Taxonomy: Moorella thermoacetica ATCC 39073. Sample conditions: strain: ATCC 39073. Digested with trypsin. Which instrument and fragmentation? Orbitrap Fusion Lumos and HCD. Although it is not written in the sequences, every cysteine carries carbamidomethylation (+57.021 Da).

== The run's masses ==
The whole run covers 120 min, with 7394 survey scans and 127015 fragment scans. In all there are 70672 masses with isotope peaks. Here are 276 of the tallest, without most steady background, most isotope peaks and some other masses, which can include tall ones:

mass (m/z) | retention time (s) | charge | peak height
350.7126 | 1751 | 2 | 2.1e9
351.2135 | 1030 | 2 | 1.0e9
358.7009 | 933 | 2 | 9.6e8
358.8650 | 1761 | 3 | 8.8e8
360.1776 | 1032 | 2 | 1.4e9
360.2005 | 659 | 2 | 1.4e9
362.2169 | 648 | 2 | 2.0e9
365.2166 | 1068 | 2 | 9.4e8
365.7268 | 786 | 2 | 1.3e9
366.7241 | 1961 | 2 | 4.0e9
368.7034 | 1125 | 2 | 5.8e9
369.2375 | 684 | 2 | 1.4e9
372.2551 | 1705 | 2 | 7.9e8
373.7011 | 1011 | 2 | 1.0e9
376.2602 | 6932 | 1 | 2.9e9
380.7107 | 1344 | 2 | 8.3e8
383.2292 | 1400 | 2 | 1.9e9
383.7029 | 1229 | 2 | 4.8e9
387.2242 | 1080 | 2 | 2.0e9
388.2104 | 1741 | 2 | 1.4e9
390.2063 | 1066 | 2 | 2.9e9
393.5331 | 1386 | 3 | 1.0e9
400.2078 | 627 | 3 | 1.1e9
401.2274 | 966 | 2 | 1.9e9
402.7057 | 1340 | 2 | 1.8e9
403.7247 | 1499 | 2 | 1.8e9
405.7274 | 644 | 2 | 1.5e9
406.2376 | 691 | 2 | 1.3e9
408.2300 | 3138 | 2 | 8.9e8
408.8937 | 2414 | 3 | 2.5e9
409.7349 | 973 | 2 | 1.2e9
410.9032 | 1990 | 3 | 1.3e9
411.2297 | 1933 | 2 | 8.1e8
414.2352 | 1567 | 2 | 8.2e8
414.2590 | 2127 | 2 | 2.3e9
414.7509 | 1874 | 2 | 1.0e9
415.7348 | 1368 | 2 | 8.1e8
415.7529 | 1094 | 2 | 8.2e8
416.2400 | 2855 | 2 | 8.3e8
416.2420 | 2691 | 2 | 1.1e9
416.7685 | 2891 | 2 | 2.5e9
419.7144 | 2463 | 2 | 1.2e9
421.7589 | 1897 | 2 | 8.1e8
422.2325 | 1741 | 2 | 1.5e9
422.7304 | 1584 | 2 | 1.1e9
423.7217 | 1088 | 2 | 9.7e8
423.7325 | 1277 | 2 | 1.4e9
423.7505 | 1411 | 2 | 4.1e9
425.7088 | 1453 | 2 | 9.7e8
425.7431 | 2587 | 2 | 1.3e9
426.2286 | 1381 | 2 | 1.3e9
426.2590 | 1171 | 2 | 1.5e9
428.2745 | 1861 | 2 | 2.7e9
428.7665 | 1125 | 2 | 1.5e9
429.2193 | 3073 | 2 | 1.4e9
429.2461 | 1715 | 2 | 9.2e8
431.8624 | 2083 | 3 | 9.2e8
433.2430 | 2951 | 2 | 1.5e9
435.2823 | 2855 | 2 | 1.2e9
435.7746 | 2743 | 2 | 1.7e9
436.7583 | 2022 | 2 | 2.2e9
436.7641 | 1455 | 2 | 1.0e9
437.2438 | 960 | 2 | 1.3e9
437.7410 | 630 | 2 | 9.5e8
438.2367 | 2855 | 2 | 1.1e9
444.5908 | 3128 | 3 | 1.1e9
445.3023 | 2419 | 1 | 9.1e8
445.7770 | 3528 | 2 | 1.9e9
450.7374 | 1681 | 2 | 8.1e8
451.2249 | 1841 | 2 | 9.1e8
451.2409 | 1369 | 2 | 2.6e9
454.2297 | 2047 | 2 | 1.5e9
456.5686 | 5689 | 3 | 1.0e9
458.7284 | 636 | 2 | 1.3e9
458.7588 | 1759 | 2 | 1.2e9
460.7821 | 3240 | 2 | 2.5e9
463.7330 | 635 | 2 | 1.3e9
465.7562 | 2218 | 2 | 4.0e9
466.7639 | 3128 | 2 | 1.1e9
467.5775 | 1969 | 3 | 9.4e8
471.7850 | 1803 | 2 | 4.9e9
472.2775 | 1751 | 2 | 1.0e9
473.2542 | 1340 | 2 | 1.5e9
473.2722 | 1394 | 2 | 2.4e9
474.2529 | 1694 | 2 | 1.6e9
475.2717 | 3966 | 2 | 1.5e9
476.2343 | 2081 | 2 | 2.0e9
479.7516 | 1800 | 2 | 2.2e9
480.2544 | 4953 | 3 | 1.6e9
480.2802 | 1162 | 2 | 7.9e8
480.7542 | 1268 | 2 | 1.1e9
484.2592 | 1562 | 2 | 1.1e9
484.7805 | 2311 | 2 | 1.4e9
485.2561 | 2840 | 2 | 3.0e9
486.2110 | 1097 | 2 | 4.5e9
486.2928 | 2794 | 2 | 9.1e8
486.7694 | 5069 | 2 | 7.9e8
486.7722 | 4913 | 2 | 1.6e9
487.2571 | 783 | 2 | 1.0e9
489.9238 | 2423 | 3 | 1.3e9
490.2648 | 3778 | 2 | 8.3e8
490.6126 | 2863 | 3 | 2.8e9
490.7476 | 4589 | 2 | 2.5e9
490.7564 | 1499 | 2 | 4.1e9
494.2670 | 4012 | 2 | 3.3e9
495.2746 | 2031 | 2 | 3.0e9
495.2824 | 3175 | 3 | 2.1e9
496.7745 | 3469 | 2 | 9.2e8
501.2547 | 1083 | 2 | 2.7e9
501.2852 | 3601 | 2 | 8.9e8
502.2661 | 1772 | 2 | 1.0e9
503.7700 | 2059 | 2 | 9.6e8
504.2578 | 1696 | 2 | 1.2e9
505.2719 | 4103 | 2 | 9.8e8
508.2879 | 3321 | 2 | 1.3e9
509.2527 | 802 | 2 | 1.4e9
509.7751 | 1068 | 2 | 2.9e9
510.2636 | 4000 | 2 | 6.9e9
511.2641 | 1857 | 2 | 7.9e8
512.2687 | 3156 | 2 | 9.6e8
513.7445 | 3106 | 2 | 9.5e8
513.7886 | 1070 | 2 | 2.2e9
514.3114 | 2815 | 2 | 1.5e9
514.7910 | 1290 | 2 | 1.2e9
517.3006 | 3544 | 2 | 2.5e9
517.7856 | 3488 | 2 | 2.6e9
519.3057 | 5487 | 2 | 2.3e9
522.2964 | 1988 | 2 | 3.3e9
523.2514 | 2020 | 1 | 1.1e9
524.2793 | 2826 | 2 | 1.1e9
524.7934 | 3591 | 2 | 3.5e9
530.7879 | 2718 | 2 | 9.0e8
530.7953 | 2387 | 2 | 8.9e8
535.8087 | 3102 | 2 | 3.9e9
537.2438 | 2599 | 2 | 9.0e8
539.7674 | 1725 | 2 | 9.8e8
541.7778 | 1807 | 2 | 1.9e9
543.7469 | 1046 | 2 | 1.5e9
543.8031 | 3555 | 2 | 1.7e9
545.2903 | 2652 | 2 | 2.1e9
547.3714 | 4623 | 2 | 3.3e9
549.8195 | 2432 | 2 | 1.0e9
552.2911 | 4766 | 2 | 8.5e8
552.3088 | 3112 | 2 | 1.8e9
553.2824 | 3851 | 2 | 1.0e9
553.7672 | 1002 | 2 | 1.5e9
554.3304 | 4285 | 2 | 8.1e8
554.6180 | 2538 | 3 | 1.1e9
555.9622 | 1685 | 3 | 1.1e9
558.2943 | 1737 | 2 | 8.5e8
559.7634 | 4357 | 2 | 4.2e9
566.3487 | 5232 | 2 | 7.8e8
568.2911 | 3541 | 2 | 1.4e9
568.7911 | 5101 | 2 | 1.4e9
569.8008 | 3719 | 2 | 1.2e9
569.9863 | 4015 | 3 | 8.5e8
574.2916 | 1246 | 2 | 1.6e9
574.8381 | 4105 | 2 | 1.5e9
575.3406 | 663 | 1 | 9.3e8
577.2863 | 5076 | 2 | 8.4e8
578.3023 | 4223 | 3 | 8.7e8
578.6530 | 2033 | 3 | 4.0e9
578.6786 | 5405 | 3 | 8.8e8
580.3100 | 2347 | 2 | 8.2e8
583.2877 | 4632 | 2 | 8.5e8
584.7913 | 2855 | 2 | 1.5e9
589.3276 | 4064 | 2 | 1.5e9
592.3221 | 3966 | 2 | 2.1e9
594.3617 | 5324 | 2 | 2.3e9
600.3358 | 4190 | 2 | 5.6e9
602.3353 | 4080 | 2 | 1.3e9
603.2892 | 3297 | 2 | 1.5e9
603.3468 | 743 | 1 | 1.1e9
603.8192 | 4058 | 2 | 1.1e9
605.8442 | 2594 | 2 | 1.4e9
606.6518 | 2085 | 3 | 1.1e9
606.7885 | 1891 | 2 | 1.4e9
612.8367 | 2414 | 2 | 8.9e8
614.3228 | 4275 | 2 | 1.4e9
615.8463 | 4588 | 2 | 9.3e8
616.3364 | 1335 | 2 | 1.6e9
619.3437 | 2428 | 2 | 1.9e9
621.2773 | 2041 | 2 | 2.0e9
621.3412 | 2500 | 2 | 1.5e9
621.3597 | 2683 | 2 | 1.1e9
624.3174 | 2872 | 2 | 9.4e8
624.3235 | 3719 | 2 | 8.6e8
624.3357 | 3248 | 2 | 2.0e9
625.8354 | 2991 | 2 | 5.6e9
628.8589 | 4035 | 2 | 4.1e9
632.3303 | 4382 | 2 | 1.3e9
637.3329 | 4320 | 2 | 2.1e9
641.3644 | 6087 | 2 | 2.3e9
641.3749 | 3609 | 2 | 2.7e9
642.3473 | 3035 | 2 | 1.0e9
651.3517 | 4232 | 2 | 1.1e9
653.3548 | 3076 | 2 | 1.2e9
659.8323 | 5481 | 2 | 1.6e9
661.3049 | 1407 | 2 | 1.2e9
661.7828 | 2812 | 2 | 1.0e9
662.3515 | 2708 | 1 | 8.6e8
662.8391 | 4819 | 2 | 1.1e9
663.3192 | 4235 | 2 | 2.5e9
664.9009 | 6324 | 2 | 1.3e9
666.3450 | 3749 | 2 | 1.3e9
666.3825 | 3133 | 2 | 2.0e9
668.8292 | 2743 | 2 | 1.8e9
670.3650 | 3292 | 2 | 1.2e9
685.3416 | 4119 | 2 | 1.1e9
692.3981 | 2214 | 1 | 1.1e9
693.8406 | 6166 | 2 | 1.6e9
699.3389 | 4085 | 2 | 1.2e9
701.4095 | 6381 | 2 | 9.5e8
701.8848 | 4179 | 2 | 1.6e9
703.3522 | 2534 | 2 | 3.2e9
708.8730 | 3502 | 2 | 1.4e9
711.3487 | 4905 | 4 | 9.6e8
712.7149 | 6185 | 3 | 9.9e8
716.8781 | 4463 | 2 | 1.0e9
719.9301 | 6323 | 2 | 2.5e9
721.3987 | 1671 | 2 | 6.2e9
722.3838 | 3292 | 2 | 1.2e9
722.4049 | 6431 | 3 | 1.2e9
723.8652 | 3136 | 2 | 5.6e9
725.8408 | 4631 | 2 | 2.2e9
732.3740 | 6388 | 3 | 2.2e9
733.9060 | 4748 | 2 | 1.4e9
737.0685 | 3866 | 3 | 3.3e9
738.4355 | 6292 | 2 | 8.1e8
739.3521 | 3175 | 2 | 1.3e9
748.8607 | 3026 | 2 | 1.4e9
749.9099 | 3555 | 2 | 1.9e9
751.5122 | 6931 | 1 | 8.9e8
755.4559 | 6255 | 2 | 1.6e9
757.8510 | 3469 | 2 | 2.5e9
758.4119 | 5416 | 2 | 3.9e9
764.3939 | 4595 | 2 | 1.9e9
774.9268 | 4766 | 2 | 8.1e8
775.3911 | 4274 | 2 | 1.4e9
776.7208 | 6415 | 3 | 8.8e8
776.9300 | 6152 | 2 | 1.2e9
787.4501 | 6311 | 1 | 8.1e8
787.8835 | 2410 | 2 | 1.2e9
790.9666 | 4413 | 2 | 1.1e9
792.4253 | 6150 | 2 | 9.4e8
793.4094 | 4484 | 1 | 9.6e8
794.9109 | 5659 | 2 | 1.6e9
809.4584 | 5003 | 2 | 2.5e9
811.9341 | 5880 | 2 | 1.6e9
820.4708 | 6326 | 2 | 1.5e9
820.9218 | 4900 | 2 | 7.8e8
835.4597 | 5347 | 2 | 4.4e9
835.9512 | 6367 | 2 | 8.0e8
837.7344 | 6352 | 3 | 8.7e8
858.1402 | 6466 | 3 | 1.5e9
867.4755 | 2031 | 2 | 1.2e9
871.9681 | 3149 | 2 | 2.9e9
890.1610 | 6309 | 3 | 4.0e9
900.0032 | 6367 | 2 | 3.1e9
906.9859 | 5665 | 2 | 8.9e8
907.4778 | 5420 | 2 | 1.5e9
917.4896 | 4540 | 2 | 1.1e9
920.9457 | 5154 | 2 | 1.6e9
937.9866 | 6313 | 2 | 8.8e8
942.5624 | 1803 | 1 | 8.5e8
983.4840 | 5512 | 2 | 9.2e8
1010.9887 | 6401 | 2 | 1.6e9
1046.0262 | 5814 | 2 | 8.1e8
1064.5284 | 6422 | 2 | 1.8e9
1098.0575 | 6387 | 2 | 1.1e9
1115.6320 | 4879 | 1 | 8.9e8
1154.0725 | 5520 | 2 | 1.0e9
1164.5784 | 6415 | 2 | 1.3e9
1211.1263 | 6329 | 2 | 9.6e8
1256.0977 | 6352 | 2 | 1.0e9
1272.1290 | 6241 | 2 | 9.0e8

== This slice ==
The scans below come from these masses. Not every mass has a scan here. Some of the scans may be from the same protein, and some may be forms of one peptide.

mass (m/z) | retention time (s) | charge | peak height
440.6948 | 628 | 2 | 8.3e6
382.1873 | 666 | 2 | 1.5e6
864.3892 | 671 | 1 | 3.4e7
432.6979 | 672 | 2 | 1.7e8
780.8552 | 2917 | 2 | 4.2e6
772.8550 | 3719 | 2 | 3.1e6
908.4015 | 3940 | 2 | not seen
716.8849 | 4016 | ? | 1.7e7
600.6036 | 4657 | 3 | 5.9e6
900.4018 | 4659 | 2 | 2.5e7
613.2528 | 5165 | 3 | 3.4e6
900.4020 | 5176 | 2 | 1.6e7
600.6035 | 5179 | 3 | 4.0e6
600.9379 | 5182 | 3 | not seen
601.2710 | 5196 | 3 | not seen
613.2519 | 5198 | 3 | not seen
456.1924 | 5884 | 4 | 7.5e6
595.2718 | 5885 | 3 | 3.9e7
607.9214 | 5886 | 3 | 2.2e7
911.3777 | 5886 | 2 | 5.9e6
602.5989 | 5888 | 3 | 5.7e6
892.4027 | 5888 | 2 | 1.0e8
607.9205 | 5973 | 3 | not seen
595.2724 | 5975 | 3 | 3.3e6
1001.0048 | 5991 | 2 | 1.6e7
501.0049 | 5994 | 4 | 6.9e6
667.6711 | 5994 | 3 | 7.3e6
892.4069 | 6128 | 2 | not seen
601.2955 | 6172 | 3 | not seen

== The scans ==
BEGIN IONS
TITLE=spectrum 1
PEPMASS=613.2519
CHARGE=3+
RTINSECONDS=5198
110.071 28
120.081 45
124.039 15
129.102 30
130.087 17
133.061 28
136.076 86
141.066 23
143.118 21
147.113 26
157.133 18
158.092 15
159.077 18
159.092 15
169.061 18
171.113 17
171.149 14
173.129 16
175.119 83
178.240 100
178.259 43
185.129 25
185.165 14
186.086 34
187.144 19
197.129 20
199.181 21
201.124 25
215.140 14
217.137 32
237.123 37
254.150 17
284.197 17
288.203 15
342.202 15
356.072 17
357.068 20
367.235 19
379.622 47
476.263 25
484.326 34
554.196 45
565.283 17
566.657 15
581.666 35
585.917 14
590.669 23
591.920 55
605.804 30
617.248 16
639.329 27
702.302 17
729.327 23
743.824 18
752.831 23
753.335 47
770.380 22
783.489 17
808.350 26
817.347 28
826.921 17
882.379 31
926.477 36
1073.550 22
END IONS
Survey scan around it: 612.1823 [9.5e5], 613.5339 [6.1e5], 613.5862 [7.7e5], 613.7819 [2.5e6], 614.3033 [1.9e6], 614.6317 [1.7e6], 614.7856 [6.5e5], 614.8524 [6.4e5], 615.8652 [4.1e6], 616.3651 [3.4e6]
Peak identities:
ion	m/z
y1 +R	175.119
y6	753.335
y7 +E	882.379
y10 2+ +D(+37.95)VV	617.248
y12 2+ +AV	702.302
y13 2+ +T	752.831
y14 2+ +E	817.347
y1-NH3	158.092
y13-H2O 2+	743.824
y14-H2O 2+	808.350
b2-CH4SO	141.066
precursor-CH4SO 3+	591.920
immonium F	120.081
Sequence: GM(+15.99)ETAVDVVEGMQFDR + a calcium ion in place of two protons (+37.947 Da) (site open)
Confidence in the match: 0.90
Other possibilities: none in contention

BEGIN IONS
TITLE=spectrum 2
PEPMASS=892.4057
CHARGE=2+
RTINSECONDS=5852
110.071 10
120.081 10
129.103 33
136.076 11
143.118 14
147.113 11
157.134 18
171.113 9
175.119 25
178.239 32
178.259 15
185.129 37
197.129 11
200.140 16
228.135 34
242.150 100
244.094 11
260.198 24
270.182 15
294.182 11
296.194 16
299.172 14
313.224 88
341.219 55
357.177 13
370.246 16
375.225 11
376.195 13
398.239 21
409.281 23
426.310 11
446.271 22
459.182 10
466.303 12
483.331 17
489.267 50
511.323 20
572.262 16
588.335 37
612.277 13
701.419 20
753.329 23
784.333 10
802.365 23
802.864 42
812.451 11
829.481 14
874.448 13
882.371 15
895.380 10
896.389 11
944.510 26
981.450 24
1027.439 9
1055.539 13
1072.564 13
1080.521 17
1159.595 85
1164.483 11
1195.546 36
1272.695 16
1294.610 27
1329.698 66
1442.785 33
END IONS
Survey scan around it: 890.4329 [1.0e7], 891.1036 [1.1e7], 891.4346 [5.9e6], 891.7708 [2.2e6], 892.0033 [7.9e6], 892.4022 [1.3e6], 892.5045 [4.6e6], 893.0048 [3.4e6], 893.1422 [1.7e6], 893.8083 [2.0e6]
Relative to scan 1, the neutral mass is about 53.94 Da lighter. Shared peaks include scan 1's y1, y6 and y7.
Peak identities:
ion	m/z
y1 +R	175.119
y6	753.329
y7 +E	882.371
y8 +V	981.450
y9 +V	1080.521
y10 +D	1195.546
y11 +V	1294.610
immonium F	120.081
Sequence: GMETAVDVVEGMQFDR
Confidence in the match: 0.90
Other possibilities: none in contention
Likely co-fragmented peptide: LAGVLGISQDQLVNDLK, 2+, precursor 892.00. Ions: y1 147.113, b2 185.129, b3 242.150, y2 260.198, b4 341.219, y3 375.225, y4 489.267, b6 511.323, y5 588.335, y6 701.419, y7 829.481, y8 944.510, y9 1072.564, y10 1159.595, y12 1329.698, y13 1442.785

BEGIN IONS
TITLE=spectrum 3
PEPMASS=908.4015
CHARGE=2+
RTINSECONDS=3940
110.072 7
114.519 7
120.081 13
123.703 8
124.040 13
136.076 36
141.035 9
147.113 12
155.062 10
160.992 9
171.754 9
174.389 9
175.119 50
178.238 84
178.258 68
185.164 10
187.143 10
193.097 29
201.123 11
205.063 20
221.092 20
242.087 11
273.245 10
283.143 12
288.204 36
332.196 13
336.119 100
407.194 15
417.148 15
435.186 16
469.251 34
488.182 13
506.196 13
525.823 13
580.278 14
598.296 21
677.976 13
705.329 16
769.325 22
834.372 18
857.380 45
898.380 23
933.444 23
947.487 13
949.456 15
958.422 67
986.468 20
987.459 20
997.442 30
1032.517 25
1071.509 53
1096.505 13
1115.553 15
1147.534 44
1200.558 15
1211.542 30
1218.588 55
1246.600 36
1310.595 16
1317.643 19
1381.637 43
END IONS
Peak identities:
ion	m/z
y1 +R	175.119
y6	769.325
y7 +E	898.380
y8 +V	997.442
y9 +V	1096.505
y10 +D	1211.542
y11 +V	1310.595
y12 +A	1381.637
b2 +GM(+15.99)	205.063
b5 +ETA	506.196
y6-CH4SO	705.329
y7-CH4SO	834.372
y8-CH4SO	933.444
y9-CH4SO	1032.517
y10-CH4SO	1147.534
y11-CH4SO	1246.600
y12-CH4SO	1317.643
b4-H2O	417.148
b5-H2O	488.182
immonium F	120.081
Sequence: GM(+15.99)ETAVDVVEGM(+15.99)QFDR
Confidence in the match: 0.99
Other possibilities: none in contention
Likely co-fragmented peptide: GYDVYFLTGSDEHGQK, 2+, precursor 908.42. Ions: y1 147.113, b2 221.092, b3 336.119, b4 435.186, y4 469.251, y5 598.296, y8 857.380, y9 958.422, y10 1071.509

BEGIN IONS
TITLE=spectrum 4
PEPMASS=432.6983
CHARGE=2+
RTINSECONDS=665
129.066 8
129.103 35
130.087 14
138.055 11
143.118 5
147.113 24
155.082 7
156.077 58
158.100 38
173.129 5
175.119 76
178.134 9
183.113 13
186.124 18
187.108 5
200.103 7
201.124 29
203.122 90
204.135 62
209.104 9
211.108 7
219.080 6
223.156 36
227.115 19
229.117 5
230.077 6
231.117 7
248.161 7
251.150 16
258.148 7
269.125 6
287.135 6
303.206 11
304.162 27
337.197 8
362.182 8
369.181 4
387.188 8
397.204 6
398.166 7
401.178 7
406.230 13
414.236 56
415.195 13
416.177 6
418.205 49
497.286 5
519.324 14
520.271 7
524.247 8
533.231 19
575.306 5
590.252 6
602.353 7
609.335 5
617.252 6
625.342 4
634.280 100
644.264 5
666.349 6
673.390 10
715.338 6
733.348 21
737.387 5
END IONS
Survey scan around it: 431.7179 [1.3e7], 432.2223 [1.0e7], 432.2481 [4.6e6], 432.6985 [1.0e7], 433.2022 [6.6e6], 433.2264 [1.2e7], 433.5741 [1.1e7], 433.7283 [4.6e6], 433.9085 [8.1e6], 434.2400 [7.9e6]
Peak identities:
ion	m/z
y1 +R	175.119
y2 +E	304.162
y3 +N	418.205
y4 +D	533.231
y5 +T	634.280
y6 +V	733.348
b2 +MV	231.117
y2-NH3	287.135
y3-NH3	401.178
y5-NH3	617.252
y6-H2O	715.338
a2	203.122
Sequence: MVTDNER
Confidence in the match: 0.99
Other possibilities: none in contention

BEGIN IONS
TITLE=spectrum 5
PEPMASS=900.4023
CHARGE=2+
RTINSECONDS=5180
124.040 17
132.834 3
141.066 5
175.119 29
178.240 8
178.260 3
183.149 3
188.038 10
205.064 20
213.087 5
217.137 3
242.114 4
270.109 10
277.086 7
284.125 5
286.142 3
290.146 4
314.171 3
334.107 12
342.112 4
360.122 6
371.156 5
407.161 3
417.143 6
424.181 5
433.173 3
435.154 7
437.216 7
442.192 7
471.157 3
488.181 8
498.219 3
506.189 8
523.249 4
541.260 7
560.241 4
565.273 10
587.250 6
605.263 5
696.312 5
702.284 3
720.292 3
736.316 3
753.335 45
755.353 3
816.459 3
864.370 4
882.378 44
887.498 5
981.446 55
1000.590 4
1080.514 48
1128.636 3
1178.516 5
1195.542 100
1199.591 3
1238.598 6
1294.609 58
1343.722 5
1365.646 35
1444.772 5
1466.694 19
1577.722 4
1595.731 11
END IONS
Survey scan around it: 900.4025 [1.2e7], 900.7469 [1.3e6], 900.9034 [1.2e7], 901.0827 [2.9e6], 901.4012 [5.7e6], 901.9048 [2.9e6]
Against scan 3, this peptide measures about 16.00 Da lighter. The peaks in common include that scan's b2, b5 and y1. Shifted by that mass: that scan's y6 to 753.335, y7 to 882.378, y8 to 981.446, y9 to 1080.514, y10 to 1195.542.
Peak identities:
ion	m/z
y1 +R	175.119
y2 +D	290.146
y3 +F	437.216
y4 +Q	565.273
y5 +M	696.312
y6 +G	753.335
y7 +E	882.378
y8 +V	981.446
y9 +V	1080.514
y10 +D	1195.542
y11 +V	1294.609
y12 +A	1365.646
y13 +T	1466.694
y14 +E	1595.731
b2 +GM(+15.99)	205.064
b3 +E	334.107
b4 +T	435.154
b5 +A	506.189
b6 +V	605.263
b7 +D	720.292
y6-NH3	736.316
y7-H2O	864.370
y10-NH3	1178.516
y14-H2O	1577.722
b2-CH4SO	141.066
b3-CH4SO	270.109
b4-CH4SO	371.156
b4-H2O	417.143
b5-CH4SO	442.192
b5-H2O	488.181
b6-CH4SO	541.260
b6-H2O	587.250
b7-H2O	702.284
b8-CH4SO	755.353
a4	407.161
int(M(+15.99)E)	277.086
int(AVD)	286.142
int(VDV)	314.171
Sequence: GM(+15.99)ETAVDVVEGMQFDR
Confidence in the match: 0.99
Other possibilities: none in contention
Likely co-fragmented peptide: SGPITSQQIAAELNLTR, 2+, precursor 899.99. Ions: b3 242.114, y7 816.459, y8 887.498, y10 1128.636, y12 1343.722, y13 1444.772

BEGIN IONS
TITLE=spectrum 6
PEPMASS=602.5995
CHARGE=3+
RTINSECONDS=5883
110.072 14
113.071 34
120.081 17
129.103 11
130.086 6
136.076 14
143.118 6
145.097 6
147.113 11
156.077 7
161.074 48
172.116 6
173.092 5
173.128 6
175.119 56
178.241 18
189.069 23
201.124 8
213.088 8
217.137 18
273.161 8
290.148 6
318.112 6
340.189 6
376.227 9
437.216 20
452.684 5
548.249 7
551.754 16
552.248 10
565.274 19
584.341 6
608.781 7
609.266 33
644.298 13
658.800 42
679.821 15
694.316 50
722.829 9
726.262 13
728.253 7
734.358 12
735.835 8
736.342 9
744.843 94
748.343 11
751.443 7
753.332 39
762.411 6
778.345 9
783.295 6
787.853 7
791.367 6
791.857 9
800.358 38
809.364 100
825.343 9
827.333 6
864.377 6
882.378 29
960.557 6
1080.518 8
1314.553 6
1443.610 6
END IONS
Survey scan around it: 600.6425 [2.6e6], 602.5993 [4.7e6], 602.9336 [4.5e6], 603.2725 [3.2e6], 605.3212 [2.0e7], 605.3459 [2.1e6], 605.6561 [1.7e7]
Relative to scan 2, this peptide measures about 21.98 Da heavier. Recurring here: that scan's y1, y6, y7 and y9.
Peak identities:
ion	m/z
y1 +R	175.119
y2 +D	290.148
y3 +F	437.216
y4 +Q	565.274
y6 +GM	753.332
y7 +E	882.378
y9 +VV	1080.518
y10 2+ +D(+21.98)	609.266
y11 2+ +V	658.800
y12 2+ +A	694.316
y13 2+ +T	744.843
y14 2+ +E	809.364
b2 +GM	189.069
b3 +E	318.112
b8	825.343
y4-NH3	548.249
y13-H2O 2+	735.835
y14-H2O 2+	800.358
a2	161.074
int(TA-CO)	145.097
int(TA)	173.092
immonium F	120.081
y13-H2O 2+ 13C	736.342
Sequence: GMETAVDVVEGMQFDR + a sodium ion in place of a proton (+21.982 Da) (site open)
Confidence in the match: 0.90
Other possibilities: none in contention

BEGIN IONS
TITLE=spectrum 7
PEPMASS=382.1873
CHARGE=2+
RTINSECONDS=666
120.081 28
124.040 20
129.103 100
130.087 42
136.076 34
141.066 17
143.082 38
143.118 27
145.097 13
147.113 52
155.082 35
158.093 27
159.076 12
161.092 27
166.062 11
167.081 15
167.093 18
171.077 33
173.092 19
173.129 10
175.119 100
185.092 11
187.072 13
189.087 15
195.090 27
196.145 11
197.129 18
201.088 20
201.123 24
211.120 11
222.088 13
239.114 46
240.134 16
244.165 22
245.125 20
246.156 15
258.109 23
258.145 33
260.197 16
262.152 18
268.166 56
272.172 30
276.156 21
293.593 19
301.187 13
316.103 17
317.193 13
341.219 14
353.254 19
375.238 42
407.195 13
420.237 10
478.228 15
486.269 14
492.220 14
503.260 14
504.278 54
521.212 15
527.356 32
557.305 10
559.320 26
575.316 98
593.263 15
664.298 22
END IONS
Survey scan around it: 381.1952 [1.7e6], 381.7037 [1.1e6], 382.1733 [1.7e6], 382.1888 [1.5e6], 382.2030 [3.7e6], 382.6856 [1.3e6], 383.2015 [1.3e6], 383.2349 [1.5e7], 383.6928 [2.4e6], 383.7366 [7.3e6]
Peak identities:
ion	m/z
y1 +K	147.113
y2 +E	276.156
y3 +M	407.195
y4 +A	478.228
y5 +D	593.263
y6 +A	664.298
y1-H2O	129.103
y1-NH3	130.087
a2	143.118
a3	258.145
Sequence: VADAMEK
Confidence in the match: 0.90
Other possibilities: none in contention

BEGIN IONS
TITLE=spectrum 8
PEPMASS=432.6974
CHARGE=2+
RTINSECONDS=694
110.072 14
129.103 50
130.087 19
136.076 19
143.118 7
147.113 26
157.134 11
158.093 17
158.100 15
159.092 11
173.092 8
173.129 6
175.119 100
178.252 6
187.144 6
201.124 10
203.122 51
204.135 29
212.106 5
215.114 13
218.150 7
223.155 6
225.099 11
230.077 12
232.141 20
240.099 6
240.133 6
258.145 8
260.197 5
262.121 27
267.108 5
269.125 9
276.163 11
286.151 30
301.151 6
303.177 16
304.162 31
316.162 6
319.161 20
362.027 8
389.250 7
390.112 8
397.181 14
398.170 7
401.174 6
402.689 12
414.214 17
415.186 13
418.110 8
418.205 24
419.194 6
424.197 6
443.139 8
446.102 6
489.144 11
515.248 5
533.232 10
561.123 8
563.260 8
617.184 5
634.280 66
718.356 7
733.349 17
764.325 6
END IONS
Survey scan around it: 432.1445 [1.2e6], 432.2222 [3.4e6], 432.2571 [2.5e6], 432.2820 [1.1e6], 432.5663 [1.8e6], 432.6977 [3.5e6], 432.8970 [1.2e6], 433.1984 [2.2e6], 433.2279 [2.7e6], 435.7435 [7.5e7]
The same precursor as scan 4 and at about the same time. The peaks in common include that scan's y1, y2, y3, y4, y5 and y6.
Peak identities:
ion	m/z
y1 +R	175.119
y2 +E	304.162
y3 +N	418.205
y4 +D	533.232
y5 +T	634.280
y6 +V	733.349
y1-NH3	158.093
y2-H2O	286.151
y3-NH3	401.174
a2	203.122
Sequence: MVTDNER
Confidence in the match: 0.99
Other possibilities: none in contention

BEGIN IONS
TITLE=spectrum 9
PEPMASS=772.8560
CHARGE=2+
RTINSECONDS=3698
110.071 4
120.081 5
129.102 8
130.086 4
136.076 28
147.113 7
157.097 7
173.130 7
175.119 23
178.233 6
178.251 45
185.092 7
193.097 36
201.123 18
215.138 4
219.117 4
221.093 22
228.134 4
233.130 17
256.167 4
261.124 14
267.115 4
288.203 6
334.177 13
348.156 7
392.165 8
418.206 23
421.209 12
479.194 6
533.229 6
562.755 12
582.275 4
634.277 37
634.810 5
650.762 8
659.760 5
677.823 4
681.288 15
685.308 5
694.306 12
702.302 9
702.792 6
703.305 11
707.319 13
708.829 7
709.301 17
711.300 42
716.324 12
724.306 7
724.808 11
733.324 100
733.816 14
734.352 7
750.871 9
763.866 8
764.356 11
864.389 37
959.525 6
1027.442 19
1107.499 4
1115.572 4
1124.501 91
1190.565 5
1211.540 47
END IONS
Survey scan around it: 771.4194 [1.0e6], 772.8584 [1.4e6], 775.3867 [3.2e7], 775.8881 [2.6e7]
Against scan 4, this peptide measures about 680.32 Da heavier. Shared peaks include scan 4's y1, y3, y4 and y5.
Peak identities:
ion	m/z
y1 +R	175.119
y3 +NE	418.206
y4 +D	533.229
y5 +T	634.277
y7 +MV	864.389
y8 +Y	1027.442
y9 +P	1124.501
y9 2+	562.755
y10 +S	1211.540
b2 +GY	221.093
b3 +I	334.177
b4 +S	421.209
y6-NH3	716.324
a2	193.097
precursor-NH3 2+	764.356
int(SP-CO)	157.097
int(IS-CO)	173.130
int(SP)	185.092
int(IS)	201.123
int(PY-CO)	233.130
int(PY)	261.124
int(SPY)	348.156
int(PYM)	392.165
int(SPYM)	479.194
immonium Y	136.076
Sequence: GYISPYMVTDNER
Confidence in the match: 0.99
Other possibilities: none in contention

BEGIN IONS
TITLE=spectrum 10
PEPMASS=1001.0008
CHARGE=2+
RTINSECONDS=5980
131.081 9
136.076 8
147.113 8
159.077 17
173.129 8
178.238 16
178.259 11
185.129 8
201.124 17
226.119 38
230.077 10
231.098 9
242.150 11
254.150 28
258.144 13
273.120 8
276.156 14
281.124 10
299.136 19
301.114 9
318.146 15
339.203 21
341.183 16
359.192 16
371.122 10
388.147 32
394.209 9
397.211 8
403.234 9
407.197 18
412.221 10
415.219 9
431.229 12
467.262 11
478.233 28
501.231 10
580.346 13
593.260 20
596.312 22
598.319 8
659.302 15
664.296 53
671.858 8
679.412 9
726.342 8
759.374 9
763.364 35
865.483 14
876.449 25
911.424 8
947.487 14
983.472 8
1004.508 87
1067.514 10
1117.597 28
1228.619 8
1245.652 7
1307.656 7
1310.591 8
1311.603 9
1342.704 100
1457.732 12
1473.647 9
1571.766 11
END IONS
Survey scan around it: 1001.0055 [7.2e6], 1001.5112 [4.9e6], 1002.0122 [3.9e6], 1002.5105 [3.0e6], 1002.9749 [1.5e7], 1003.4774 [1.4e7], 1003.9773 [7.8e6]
Relative to scan 7, this peptide measures about 1237.63 Da heavier. Shared peaks include that scan's y1, y2, y3, y4, y5 and y6.
Peak identities:
ion	m/z
y1 +K	147.113
y2 +E	276.156
y3 +M	407.197
y4 +A	478.233
y5 +D	593.260
y6 +A	664.296
y7 +V	763.364
y8 +L	876.449
y9 +A	947.487
y10 +G	1004.508
y11 +I	1117.597
y12 +Q	1245.652
y13 +P	1342.704
y13 2+	671.858
y14 +D	1457.732
y15 +N	1571.766
b2 +AS	159.077
b4 +IS	359.192
b7 +AND	659.302
y2-H2O	258.144
y12-NH3	1228.619
b3-H2O	254.150
b4-H2O	341.183
b5-H2O	412.221
a2	131.081
int(SI-CO)	173.129
int(AL)	185.129
int(SI)	201.124
int(PQ)	226.119
int(ND)	230.077
int(QI)	242.150
int(SAN)	273.120
int(AND)	301.114
int(PQI)	339.203
int(SAND)	388.147
int(PQIGA)	467.262
int(PQIGAL)	580.346
Sequence: ASISANDPQIGALVADAMEK
Confidence in the match: 0.99
Other possibilities: none in contention

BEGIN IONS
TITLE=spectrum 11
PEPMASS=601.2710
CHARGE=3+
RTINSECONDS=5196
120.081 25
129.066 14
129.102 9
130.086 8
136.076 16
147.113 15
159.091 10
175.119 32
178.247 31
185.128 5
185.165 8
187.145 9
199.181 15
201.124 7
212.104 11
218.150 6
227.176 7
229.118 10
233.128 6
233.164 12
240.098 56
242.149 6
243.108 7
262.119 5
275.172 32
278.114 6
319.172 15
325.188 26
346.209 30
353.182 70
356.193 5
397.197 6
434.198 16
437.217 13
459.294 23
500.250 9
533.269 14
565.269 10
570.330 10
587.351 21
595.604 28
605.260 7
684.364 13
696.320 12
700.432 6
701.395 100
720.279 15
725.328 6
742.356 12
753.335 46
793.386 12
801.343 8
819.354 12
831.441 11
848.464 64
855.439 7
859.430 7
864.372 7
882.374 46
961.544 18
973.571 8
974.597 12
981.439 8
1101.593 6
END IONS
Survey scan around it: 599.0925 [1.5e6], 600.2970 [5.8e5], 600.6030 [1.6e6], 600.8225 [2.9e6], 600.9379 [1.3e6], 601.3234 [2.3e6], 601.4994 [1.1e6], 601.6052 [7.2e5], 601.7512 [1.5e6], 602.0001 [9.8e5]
Peak identities:
ion	m/z
y1 +R	175.119
y3 +FD	437.217
y4 +Q	565.269
y5 +M	696.320
y6 +G	753.335
y7 +E	882.374
y8 +V	981.439
b6	605.260
b7 +D	720.279
b8 +V	819.354
y7-H2O	864.372
y13-NH3 2+	725.328
b8-H2O	801.343
immonium F	120.081
Sequence: GM(+15.99)ETAVDVVEGMQFDR at M+2
Confidence in the match: 0.99
Other possibilities: none in contention

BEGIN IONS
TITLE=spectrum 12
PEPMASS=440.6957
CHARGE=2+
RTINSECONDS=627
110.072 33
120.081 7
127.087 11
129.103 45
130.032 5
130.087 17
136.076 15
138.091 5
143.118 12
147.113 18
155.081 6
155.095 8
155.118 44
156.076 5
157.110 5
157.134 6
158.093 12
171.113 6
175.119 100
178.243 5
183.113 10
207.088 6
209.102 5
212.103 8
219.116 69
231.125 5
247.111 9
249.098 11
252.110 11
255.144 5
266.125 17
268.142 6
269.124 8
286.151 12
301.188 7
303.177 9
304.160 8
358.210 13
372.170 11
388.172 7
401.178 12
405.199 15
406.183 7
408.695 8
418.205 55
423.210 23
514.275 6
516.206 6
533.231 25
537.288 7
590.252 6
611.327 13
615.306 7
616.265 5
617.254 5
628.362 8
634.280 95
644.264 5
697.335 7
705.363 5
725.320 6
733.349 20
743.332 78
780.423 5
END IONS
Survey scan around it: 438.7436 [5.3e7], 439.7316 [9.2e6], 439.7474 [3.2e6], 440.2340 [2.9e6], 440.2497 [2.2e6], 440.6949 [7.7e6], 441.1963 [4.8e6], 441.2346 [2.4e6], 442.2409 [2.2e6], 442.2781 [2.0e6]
Compared with scan 4, this peptide measures about 15.99 Da heavier. Recurring here: that scan's y1, y2, y3, y4, y5 and y6. Moved by the same mass: scan 4's b2 to 247.111.
Peak identities:
ion	m/z
y1 +R	175.119
y2 +E	304.160
y3 +N	418.205
y4 +D	533.231
y5 +T	634.280
y6 +V	733.349
b2 +M(+15.99)V	247.111
y1-H2O	157.110
y1-NH3	158.093
y2-H2O	286.151
y3-NH3	401.178
y4-NH3	516.206
y5-H2O	616.265
y5-NH3	617.254
b2-CH4SO	183.113
a2	219.116
precursor-CH4SO 2+	408.695
Sequence: M(+15.99)VTDNER
Confidence in the match: 0.99
Other possibilities: none in contention

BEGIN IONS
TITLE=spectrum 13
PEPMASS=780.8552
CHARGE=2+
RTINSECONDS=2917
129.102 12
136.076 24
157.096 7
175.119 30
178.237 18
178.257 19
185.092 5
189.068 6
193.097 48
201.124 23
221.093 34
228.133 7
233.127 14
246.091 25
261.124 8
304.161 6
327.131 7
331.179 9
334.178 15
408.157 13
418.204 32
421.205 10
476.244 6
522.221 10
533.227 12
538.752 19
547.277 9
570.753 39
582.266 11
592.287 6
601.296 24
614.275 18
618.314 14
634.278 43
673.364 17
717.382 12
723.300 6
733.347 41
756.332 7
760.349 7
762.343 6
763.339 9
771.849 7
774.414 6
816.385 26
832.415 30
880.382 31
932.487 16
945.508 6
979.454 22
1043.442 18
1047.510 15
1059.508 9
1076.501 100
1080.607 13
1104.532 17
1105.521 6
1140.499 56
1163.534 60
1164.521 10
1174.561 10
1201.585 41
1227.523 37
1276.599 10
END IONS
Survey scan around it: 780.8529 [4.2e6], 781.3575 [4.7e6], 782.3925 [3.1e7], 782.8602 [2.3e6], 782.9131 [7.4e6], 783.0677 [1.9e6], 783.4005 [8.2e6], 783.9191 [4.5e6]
Against scan 9, the neutral mass is about 16.00 Da heavier. Recurring here: that scan's b2, b3, b4, y1, y3, y4 and y5. Moved by the same mass, divided by the ion's charge: that scan's y7 to 880.382, y8 to 1043.442, y9 to 1140.499, y9 2+ to 570.753, y10 to 1227.523.
Peak identities:
ion	m/z
y1 +R	175.119
y2 +E	304.161
y3 +N	418.204
y4 +D	533.227
y5 +T	634.278
y6 +V	733.347
y7 +M(+15.99)	880.382
y8 +Y	1043.442
y8 2+	522.221
y9 +P	1140.499
y9 2+	570.753
y10 +S	1227.523
y10 2+	614.275
b2 +GY	221.093
b3 +I	334.178
b4 +S	421.205
y7-CH4SO	816.385
y9-CH4SO	1076.501
y9-CH4SO 2+	538.752
y10-CH4SO	1163.534
y10-CH4SO 2+	582.266
a2	193.097
precursor-H2O 2+	771.849
int(SP-CO)	157.096
int(SP)	185.092
int(IS)	201.124
int(PY-CO)	233.127
int(PY)	261.124
int(PYM(+15.99))	408.157
int(PYM(+15.99)VTD)	723.300
immonium Y	136.076
Sequence: GYISPYM(+15.99)VTDNER
Confidence in the match: 0.99
Other possibilities: none in contention

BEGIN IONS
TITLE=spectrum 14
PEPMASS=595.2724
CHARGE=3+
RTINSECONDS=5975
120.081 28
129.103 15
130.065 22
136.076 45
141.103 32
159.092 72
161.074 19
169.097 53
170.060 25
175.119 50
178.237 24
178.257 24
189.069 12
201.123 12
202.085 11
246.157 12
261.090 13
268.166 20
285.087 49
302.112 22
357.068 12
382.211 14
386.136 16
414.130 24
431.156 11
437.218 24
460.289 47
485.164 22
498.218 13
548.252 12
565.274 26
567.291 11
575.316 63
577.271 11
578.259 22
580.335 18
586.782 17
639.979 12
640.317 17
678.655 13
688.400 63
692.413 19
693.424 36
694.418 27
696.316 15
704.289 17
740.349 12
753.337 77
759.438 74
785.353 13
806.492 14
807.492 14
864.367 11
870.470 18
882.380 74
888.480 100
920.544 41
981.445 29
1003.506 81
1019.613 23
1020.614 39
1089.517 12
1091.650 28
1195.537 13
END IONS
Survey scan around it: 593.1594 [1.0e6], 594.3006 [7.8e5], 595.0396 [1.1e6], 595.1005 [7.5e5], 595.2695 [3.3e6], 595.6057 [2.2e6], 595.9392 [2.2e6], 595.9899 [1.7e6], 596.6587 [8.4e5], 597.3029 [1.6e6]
The same neutral mass as scan 2, at another charge, but 2 min later. The peaks in common include that scan's y1, y6, y7, y8 and y10.
Peak identities:
ion	m/z
y1 +R	175.119
y3 +FD	437.218
y4 +Q	565.274
y5 +M	696.316
y6 +G	753.337
y7 +E	882.380
y8 +V	981.445
y10 +DV	1195.537
b2 +GM	189.069
b7	704.289
y4-NH3	548.252
y7-H2O	864.367
b8-H2O	785.353
a2	161.074
immonium F	120.081
Sequence: GMETAVDVVEGMQFDR
Confidence in the match: 0.99
Other possibilities: none in contention

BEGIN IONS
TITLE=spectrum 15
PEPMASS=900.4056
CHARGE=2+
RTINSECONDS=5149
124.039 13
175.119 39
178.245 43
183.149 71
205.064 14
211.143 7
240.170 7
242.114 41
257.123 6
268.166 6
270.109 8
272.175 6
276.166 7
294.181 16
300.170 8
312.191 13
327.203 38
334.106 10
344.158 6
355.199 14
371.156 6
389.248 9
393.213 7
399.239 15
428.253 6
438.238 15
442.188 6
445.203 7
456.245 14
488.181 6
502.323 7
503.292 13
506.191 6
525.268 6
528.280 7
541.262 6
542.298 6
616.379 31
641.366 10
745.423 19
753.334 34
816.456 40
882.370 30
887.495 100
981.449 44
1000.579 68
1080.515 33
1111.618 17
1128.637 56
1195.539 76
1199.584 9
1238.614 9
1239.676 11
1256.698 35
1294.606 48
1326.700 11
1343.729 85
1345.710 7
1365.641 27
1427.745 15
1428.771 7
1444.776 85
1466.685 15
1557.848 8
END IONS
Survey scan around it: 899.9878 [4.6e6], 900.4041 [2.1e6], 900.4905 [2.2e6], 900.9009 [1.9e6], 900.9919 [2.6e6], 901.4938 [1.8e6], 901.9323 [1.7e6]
The same precursor as scan 5. Recurring here: scan 5's y6, y7, y8, y9, y10, y11, y12 and y13.
Peak identities:
ion	m/z
y1 +R	175.119
y6	753.334
y7 +E	882.370
y8 +V	981.449
y9 +V	1080.515
y10 +D	1195.539
y11 +V	1294.606
y12 +A	1365.641
y13 +T	1466.685
b2 +GM(+15.99)	205.064
b3 +E	334.106
b5 +TA	506.191
b3-CH4SO	270.109
b4-CH4SO	371.156
b5-H2O	488.181
b6-CH4SO	541.262
Sequence: GM(+15.99)ETAVDVVEGMQFDR
Confidence in the match: 0.99
Other possibilities: none in contention
Likely co-fragmented peptide: SGPITSQQIAAELNLTR, 2+, precursor 899.99. Ions: b3 242.114, y2 276.166, b4 355.199, y3 389.248, b5 456.245, y4 503.292, y5 616.379, y6 745.423, y7 816.456, y8 887.495, y9 1000.579, y10 1128.637, y11 1256.698, y12 1343.729, y13 1444.776, y14 1557.848

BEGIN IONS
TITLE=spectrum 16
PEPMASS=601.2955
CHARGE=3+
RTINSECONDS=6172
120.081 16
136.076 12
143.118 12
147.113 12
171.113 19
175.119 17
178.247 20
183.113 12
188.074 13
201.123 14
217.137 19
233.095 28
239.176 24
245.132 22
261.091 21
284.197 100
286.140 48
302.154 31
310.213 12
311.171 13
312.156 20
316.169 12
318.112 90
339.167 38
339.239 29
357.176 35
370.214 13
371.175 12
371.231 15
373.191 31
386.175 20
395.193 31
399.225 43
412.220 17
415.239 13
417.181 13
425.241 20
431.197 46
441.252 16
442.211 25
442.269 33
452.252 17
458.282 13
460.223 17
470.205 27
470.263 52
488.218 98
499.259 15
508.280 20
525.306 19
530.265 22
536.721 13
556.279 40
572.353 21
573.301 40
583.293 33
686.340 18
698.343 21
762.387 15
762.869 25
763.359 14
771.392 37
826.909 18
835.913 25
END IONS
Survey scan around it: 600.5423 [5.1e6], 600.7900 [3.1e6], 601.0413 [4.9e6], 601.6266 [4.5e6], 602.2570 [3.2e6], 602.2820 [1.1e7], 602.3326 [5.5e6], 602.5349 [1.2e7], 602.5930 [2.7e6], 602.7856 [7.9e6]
Peak identities: no ion series assigned
Sequence: unknown

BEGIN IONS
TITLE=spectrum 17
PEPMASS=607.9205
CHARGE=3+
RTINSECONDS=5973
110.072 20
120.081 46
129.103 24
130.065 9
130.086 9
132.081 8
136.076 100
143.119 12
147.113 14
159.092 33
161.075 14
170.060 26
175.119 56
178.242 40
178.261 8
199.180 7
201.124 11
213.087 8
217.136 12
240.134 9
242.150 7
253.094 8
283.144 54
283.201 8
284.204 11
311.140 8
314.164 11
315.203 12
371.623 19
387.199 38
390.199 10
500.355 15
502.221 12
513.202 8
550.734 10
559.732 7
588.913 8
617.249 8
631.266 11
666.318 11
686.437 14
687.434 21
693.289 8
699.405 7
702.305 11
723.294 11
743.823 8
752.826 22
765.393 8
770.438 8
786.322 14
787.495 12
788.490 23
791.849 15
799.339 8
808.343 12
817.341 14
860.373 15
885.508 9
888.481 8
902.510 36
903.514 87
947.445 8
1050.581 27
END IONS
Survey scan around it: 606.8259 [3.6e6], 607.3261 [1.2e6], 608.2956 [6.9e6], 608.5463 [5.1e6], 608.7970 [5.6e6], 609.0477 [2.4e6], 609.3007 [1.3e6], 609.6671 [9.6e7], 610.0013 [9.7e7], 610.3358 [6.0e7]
Peak identities: no ion series assigned
Sequence: none found

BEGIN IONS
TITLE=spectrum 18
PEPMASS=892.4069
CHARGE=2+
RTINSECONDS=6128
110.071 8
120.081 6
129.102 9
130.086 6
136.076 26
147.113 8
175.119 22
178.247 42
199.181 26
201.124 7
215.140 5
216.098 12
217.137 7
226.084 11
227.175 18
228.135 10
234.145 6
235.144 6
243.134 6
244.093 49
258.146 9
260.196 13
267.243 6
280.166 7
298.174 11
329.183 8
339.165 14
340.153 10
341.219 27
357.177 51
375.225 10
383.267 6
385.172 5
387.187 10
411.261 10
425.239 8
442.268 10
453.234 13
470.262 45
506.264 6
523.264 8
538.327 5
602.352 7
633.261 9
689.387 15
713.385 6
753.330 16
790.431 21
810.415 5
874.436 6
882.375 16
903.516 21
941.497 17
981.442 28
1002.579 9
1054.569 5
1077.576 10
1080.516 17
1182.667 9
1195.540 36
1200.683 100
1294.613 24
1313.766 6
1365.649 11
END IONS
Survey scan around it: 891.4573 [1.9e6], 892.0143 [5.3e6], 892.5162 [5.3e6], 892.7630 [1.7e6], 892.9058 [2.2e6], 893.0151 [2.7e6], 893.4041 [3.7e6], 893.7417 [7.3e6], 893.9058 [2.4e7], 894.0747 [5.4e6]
Same precursor as scan 2, but 5 min later. Recurring here: scan 2's y1, y6, y7, y8, y9, y10 and y11.
Peak identities:
ion	m/z
y1 +R	175.119
y6	753.330
y7 +E	882.375
y8 +V	981.442
y9 +V	1080.516
y10 +D	1195.540
y11 +V	1294.613
y12 +A	1365.649
immonium F	120.081
Sequence: GMETAVDVVEGMQFDR
Confidence in the match: 0.99
Other possibilities: none in contention
Likely co-fragmented peptide: LINELPTVITSNLDLK, 2+, precursor 892.01. Ions: y1 147.113, b2 227.175, y2 260.196, b3 341.219, y3 375.225, b4 470.262, y5 602.352, y6 689.387, y7 790.431, y8 903.516, y9 1002.579, y11 1200.683, y12 1313.766

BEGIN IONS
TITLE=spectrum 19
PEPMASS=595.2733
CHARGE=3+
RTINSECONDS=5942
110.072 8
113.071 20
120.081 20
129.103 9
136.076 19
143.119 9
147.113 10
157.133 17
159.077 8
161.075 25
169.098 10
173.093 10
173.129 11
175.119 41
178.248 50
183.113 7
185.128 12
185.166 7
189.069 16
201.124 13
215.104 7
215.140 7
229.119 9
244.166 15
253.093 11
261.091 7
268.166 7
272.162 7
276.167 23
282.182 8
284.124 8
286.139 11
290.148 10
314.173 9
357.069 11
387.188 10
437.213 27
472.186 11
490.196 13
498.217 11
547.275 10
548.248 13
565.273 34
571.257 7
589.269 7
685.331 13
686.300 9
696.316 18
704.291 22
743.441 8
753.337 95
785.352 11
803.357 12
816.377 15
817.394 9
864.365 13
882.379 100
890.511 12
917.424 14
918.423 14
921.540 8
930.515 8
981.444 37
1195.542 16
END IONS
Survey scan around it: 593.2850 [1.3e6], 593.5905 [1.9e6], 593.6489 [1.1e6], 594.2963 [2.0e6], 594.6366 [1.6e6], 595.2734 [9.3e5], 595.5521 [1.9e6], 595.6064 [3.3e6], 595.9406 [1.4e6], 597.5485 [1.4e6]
Same neutral mass as scan 18, at another charge, but 3 min earlier. Shared peaks include scan 18's y1, y6, y7, y8 and y10.
Peak identities:
ion	m/z
y1 +R	175.119
y2 +D	290.148
y3 +F	437.213
y4 +Q	565.273
y5 +M	696.316
y6 +G	753.337
y7 +E	882.379
y8 +V	981.444
y10 +DV	1195.542
b2 +GM	189.069
b5 +ETA	490.196
b6 +V	589.269
b7 +D	704.291
b8 +V	803.357
y4-NH3	548.248
y7-H2O	864.365
b5-H2O	472.186
b6-H2O	571.257
b8-H2O	785.352
a2	161.075
int(TA)	173.093
int(VE-CO)	201.124
int(VD)	215.104
int(VE)	229.119
int(ME)	261.091
int(TAV)	272.162
int(AVD)	286.139
int(VDV)	314.173
int(TAVD)	387.188
immonium F	120.081
Sequence: GMETAVDVVEGMQFDR
Confidence in the match: 0.99
Other possibilities: none in contention

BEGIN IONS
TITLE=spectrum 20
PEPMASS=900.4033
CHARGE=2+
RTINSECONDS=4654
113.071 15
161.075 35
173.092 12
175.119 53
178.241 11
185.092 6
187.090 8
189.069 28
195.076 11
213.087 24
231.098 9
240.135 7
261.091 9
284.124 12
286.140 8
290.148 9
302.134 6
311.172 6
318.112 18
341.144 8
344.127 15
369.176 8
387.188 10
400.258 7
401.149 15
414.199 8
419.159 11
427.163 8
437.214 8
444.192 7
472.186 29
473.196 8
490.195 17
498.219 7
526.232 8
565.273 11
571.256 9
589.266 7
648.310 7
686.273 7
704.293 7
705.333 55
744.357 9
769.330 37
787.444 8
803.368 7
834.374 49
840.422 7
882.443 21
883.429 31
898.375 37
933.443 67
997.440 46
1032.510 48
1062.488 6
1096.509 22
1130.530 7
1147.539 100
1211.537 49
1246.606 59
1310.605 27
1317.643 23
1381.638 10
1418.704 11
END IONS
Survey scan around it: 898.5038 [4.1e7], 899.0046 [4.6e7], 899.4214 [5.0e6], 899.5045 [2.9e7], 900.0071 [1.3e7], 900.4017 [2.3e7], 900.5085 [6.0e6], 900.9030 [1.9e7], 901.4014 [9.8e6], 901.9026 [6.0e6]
The same precursor as scan 5, but 9 min earlier. A modification may sit on another residue here, which would move the fragments between the two sites. Shared peaks include scan 5's y1, y2, y3 and y4.
Peak identities:
ion	m/z
y1 +R	175.119
y2 +D	290.148
y3 +F	437.214
y4 +Q	565.273
y6 +GM(+15.99)	769.330
y7 +E	898.375
y8 +V	997.440
y9 +V	1096.509
y10 +D	1211.537
y11 +V	1310.605
y12 +A	1381.638
b2 +GM	189.069
b3 +E	318.112
b4 +T	419.159
b5 +A	490.195
b6 +V	589.266
b7 +D	704.293
b8 +V	803.368
y5-CH4SO	648.310
y6-CH4SO	705.333
y7-CH4SO	834.374
y8-CH4SO	933.443
y9-CH4SO	1032.510
y10-CH4SO	1147.539
y11-CH4SO	1246.606
y12-CH4SO	1317.643
b4-H2O	401.149
b5-H2O	472.186
b6-H2O	571.256
a2	161.075
int(TA)	173.092
int(ET-H2O)	213.087
int(ET)	231.098
int(ME)	261.091
int(ETA-H2O)	284.124
int(AVD)	286.140
int(ETA)	302.134
int(TAVD)	387.188
Sequence: GMETAVDVVEGM(+15.99)QFDR
Confidence in the match: 0.99
Other possibilities: none in contention

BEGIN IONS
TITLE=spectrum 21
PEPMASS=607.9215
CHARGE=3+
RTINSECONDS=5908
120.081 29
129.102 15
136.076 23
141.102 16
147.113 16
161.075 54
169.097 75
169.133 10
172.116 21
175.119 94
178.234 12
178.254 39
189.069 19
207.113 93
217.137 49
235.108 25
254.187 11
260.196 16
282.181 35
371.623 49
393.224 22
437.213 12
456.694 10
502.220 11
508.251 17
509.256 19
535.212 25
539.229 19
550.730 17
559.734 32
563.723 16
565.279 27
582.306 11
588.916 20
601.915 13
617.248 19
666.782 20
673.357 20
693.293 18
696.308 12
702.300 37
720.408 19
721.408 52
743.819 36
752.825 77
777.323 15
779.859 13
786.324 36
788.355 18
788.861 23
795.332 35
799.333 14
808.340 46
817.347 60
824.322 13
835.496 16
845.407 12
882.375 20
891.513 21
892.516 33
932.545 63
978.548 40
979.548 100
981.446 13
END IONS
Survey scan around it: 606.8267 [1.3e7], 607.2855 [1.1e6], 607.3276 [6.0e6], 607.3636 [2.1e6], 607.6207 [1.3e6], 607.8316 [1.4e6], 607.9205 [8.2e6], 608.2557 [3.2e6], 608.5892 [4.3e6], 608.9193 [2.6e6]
Relative to scan 1, this peptide measures about 15.99 Da lighter. The peaks in common include scan 1's y1, y7, y10 2+, y12 2+, y13 2+ and y14 2+.
Peak identities:
ion	m/z
y1 +R	175.119
y3 +FD	437.213
y5 +MQ	696.308
y7 +EG	882.375
y8 +V	981.446
y10 2+ +D(+37.95)V	617.248
y11 2+ +V	666.782
y12 2+ +A	702.300
y13 2+ +T	752.825
y13 3+	502.220
y14 2+ +E	817.347
y15 3+ +M	588.916
b2 +GM	189.069
y12-H2O 2+	693.293
y13-H2O 2+	743.819
y14-H2O 2+	808.340
a2	161.075
precursor-H2O 3+	601.915
immonium F	120.081
Sequence: GMETAVDVVEGMQFDR + a calcium ion in place of two protons (+37.947 Da) (site open)
Confidence in the match: 0.90
Other possibilities: none in contention

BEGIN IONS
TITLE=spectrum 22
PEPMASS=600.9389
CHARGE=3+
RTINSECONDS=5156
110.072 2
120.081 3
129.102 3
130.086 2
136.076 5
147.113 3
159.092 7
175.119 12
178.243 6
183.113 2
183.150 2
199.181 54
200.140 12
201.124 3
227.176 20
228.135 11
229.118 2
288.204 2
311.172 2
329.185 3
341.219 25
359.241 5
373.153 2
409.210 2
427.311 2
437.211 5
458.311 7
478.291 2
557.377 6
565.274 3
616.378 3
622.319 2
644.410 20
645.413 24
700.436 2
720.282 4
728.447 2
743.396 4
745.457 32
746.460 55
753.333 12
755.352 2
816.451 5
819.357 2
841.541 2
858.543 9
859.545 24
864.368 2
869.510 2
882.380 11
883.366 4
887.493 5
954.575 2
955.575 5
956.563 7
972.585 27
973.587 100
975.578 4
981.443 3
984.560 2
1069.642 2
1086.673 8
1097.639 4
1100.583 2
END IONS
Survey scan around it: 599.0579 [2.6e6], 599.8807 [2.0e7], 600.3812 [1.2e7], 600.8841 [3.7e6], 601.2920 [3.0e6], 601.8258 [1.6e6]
Peak identities:
ion	m/z
y1 +R	175.119
y3 +FD	437.211
y4 +Q	565.274
y6 +GM	753.333
y7 +E	882.380
y8 +V	981.443
b7	720.282
b8 +V	819.357
y7-H2O	864.368
b8-CH4SO	755.352
immonium F	120.081
Sequence: GM(+15.99)ETAVDVVEGMQFDR at M+1
Confidence in the match: 0.85
Other possibilities: none in contention

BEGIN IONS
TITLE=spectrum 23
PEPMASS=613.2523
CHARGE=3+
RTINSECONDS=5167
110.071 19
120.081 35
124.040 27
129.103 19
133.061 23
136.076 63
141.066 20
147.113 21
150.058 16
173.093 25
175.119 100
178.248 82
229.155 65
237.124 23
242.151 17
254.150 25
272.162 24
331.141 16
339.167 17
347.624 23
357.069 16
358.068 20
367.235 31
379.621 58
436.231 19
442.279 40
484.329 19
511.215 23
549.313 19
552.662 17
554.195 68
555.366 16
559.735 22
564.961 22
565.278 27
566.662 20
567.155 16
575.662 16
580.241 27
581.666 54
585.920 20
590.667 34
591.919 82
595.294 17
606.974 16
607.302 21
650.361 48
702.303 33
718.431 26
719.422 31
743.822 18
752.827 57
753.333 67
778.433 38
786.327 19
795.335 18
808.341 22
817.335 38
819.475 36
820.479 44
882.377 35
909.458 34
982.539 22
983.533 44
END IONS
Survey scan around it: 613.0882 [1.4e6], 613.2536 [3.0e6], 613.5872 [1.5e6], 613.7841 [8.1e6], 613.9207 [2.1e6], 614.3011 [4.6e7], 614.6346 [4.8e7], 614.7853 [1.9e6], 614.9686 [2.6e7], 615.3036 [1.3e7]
Peak identities:
ion	m/z
y1 +R	175.119
y4 +QFD	565.278
y6 +GM	753.333
y7 +E	882.377
y12 2+	702.303
y13 2+ +T	752.827
y14 2+ +E	817.335
y13-H2O 2+	743.822
y14-H2O 2+	808.341
b2-CH4SO	141.066
precursor-CH4SO 3+	591.919
int(TAV-H2O)	254.150
int(TAV)	272.162
immonium F	120.081
Sequence: GM(+15.99)ETAVDVVEGMQFDR with a calcium ion in place of two protons (+37.947 Da) (unlocalised)
Confidence in the match: 0.40
Other possibilities: none in contention

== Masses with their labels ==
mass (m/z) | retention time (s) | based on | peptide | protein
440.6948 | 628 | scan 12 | M(+15.99)VTDNER | groEL2
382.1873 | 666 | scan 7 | VADAMEK | groEL2
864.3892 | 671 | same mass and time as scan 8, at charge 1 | MVTDNER | groEL2
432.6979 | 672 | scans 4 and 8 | MVTDNER | groEL2
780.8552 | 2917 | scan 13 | GYISPYM(+15.99)VTDNER | groEL2
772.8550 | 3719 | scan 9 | GYISPYMVTDNER | groEL2
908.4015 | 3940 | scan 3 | GM(+15.99)ETAVDVVEGM(+15.99)QFDR | groEL2
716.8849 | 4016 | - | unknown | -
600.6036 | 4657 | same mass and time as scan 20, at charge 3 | GMETAVDVVEGM(+15.99)QFDR | groEL2
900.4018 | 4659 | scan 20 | GMETAVDVVEGM(+15.99)QFDR | groEL2
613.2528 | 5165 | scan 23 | GM(+15.99)ETAVDVVEGMQFDR + a calcium ion in place of two protons (+37.947 Da) (site open) (only a guess) | groEL2, if the peptide is right
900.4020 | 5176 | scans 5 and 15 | GM(+15.99)ETAVDVVEGMQFDR | groEL2
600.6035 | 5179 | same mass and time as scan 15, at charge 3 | GM(+15.99)ETAVDVVEGMQFDR | groEL2
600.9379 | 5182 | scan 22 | GM(+15.99)ETAVDVVEGMQFDR at M+1 | groEL2
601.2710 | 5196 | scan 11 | GM(+15.99)ETAVDVVEGMQFDR at M+2 | groEL2
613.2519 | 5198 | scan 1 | GM(+15.99)ETAVDVVEGMQFDR, carrying a calcium ion in place of two protons (+37.947 Da) at an undetermined site | groEL2
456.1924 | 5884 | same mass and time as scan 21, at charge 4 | GMETAVDVVEGMQFDR plus a calcium ion in place of two protons (+37.947 Da), site not determined | groEL2
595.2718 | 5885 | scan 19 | GMETAVDVVEGMQFDR | groEL2
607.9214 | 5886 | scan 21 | GMETAVDVVEGMQFDR + a calcium ion in place of two protons (+37.947 Da) (site open) | groEL2
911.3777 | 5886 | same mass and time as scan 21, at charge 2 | GMETAVDVVEGMQFDR with a calcium ion in place of two protons (+37.947 Da); the site is not settled | groEL2
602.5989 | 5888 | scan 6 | GMETAVDVVEGMQFDR with a sodium ion in place of a proton (+21.982 Da) (unlocalised) | groEL2
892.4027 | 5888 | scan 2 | GMETAVDVVEGMQFDR | groEL2
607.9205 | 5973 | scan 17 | unknown | -
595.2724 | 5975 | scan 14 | GMETAVDVVEGMQFDR | groEL2
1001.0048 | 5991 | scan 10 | ASISANDPQIGALVADAMEK | groEL2
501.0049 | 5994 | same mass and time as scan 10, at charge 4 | ASISANDPQIGALVADAMEK | groEL2
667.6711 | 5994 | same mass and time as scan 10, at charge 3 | ASISANDPQIGALVADAMEK | groEL2
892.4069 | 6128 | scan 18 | GMETAVDVVEGMQFDR | groEL2
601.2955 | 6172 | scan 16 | unknown | -

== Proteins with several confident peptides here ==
- Scans 1, 2, 3, 4, 5, 6, 7, 8, 9, 10, 11, 12, 13, 14, 15, 18, 19, 20, 21 and 22: 5 peptides of Chaperonin GroEL 2 (groEL2, Q2RGL8). These scans cover residues 147-166 and 180-208 of its 536 residues. Scan 23 may belong here too.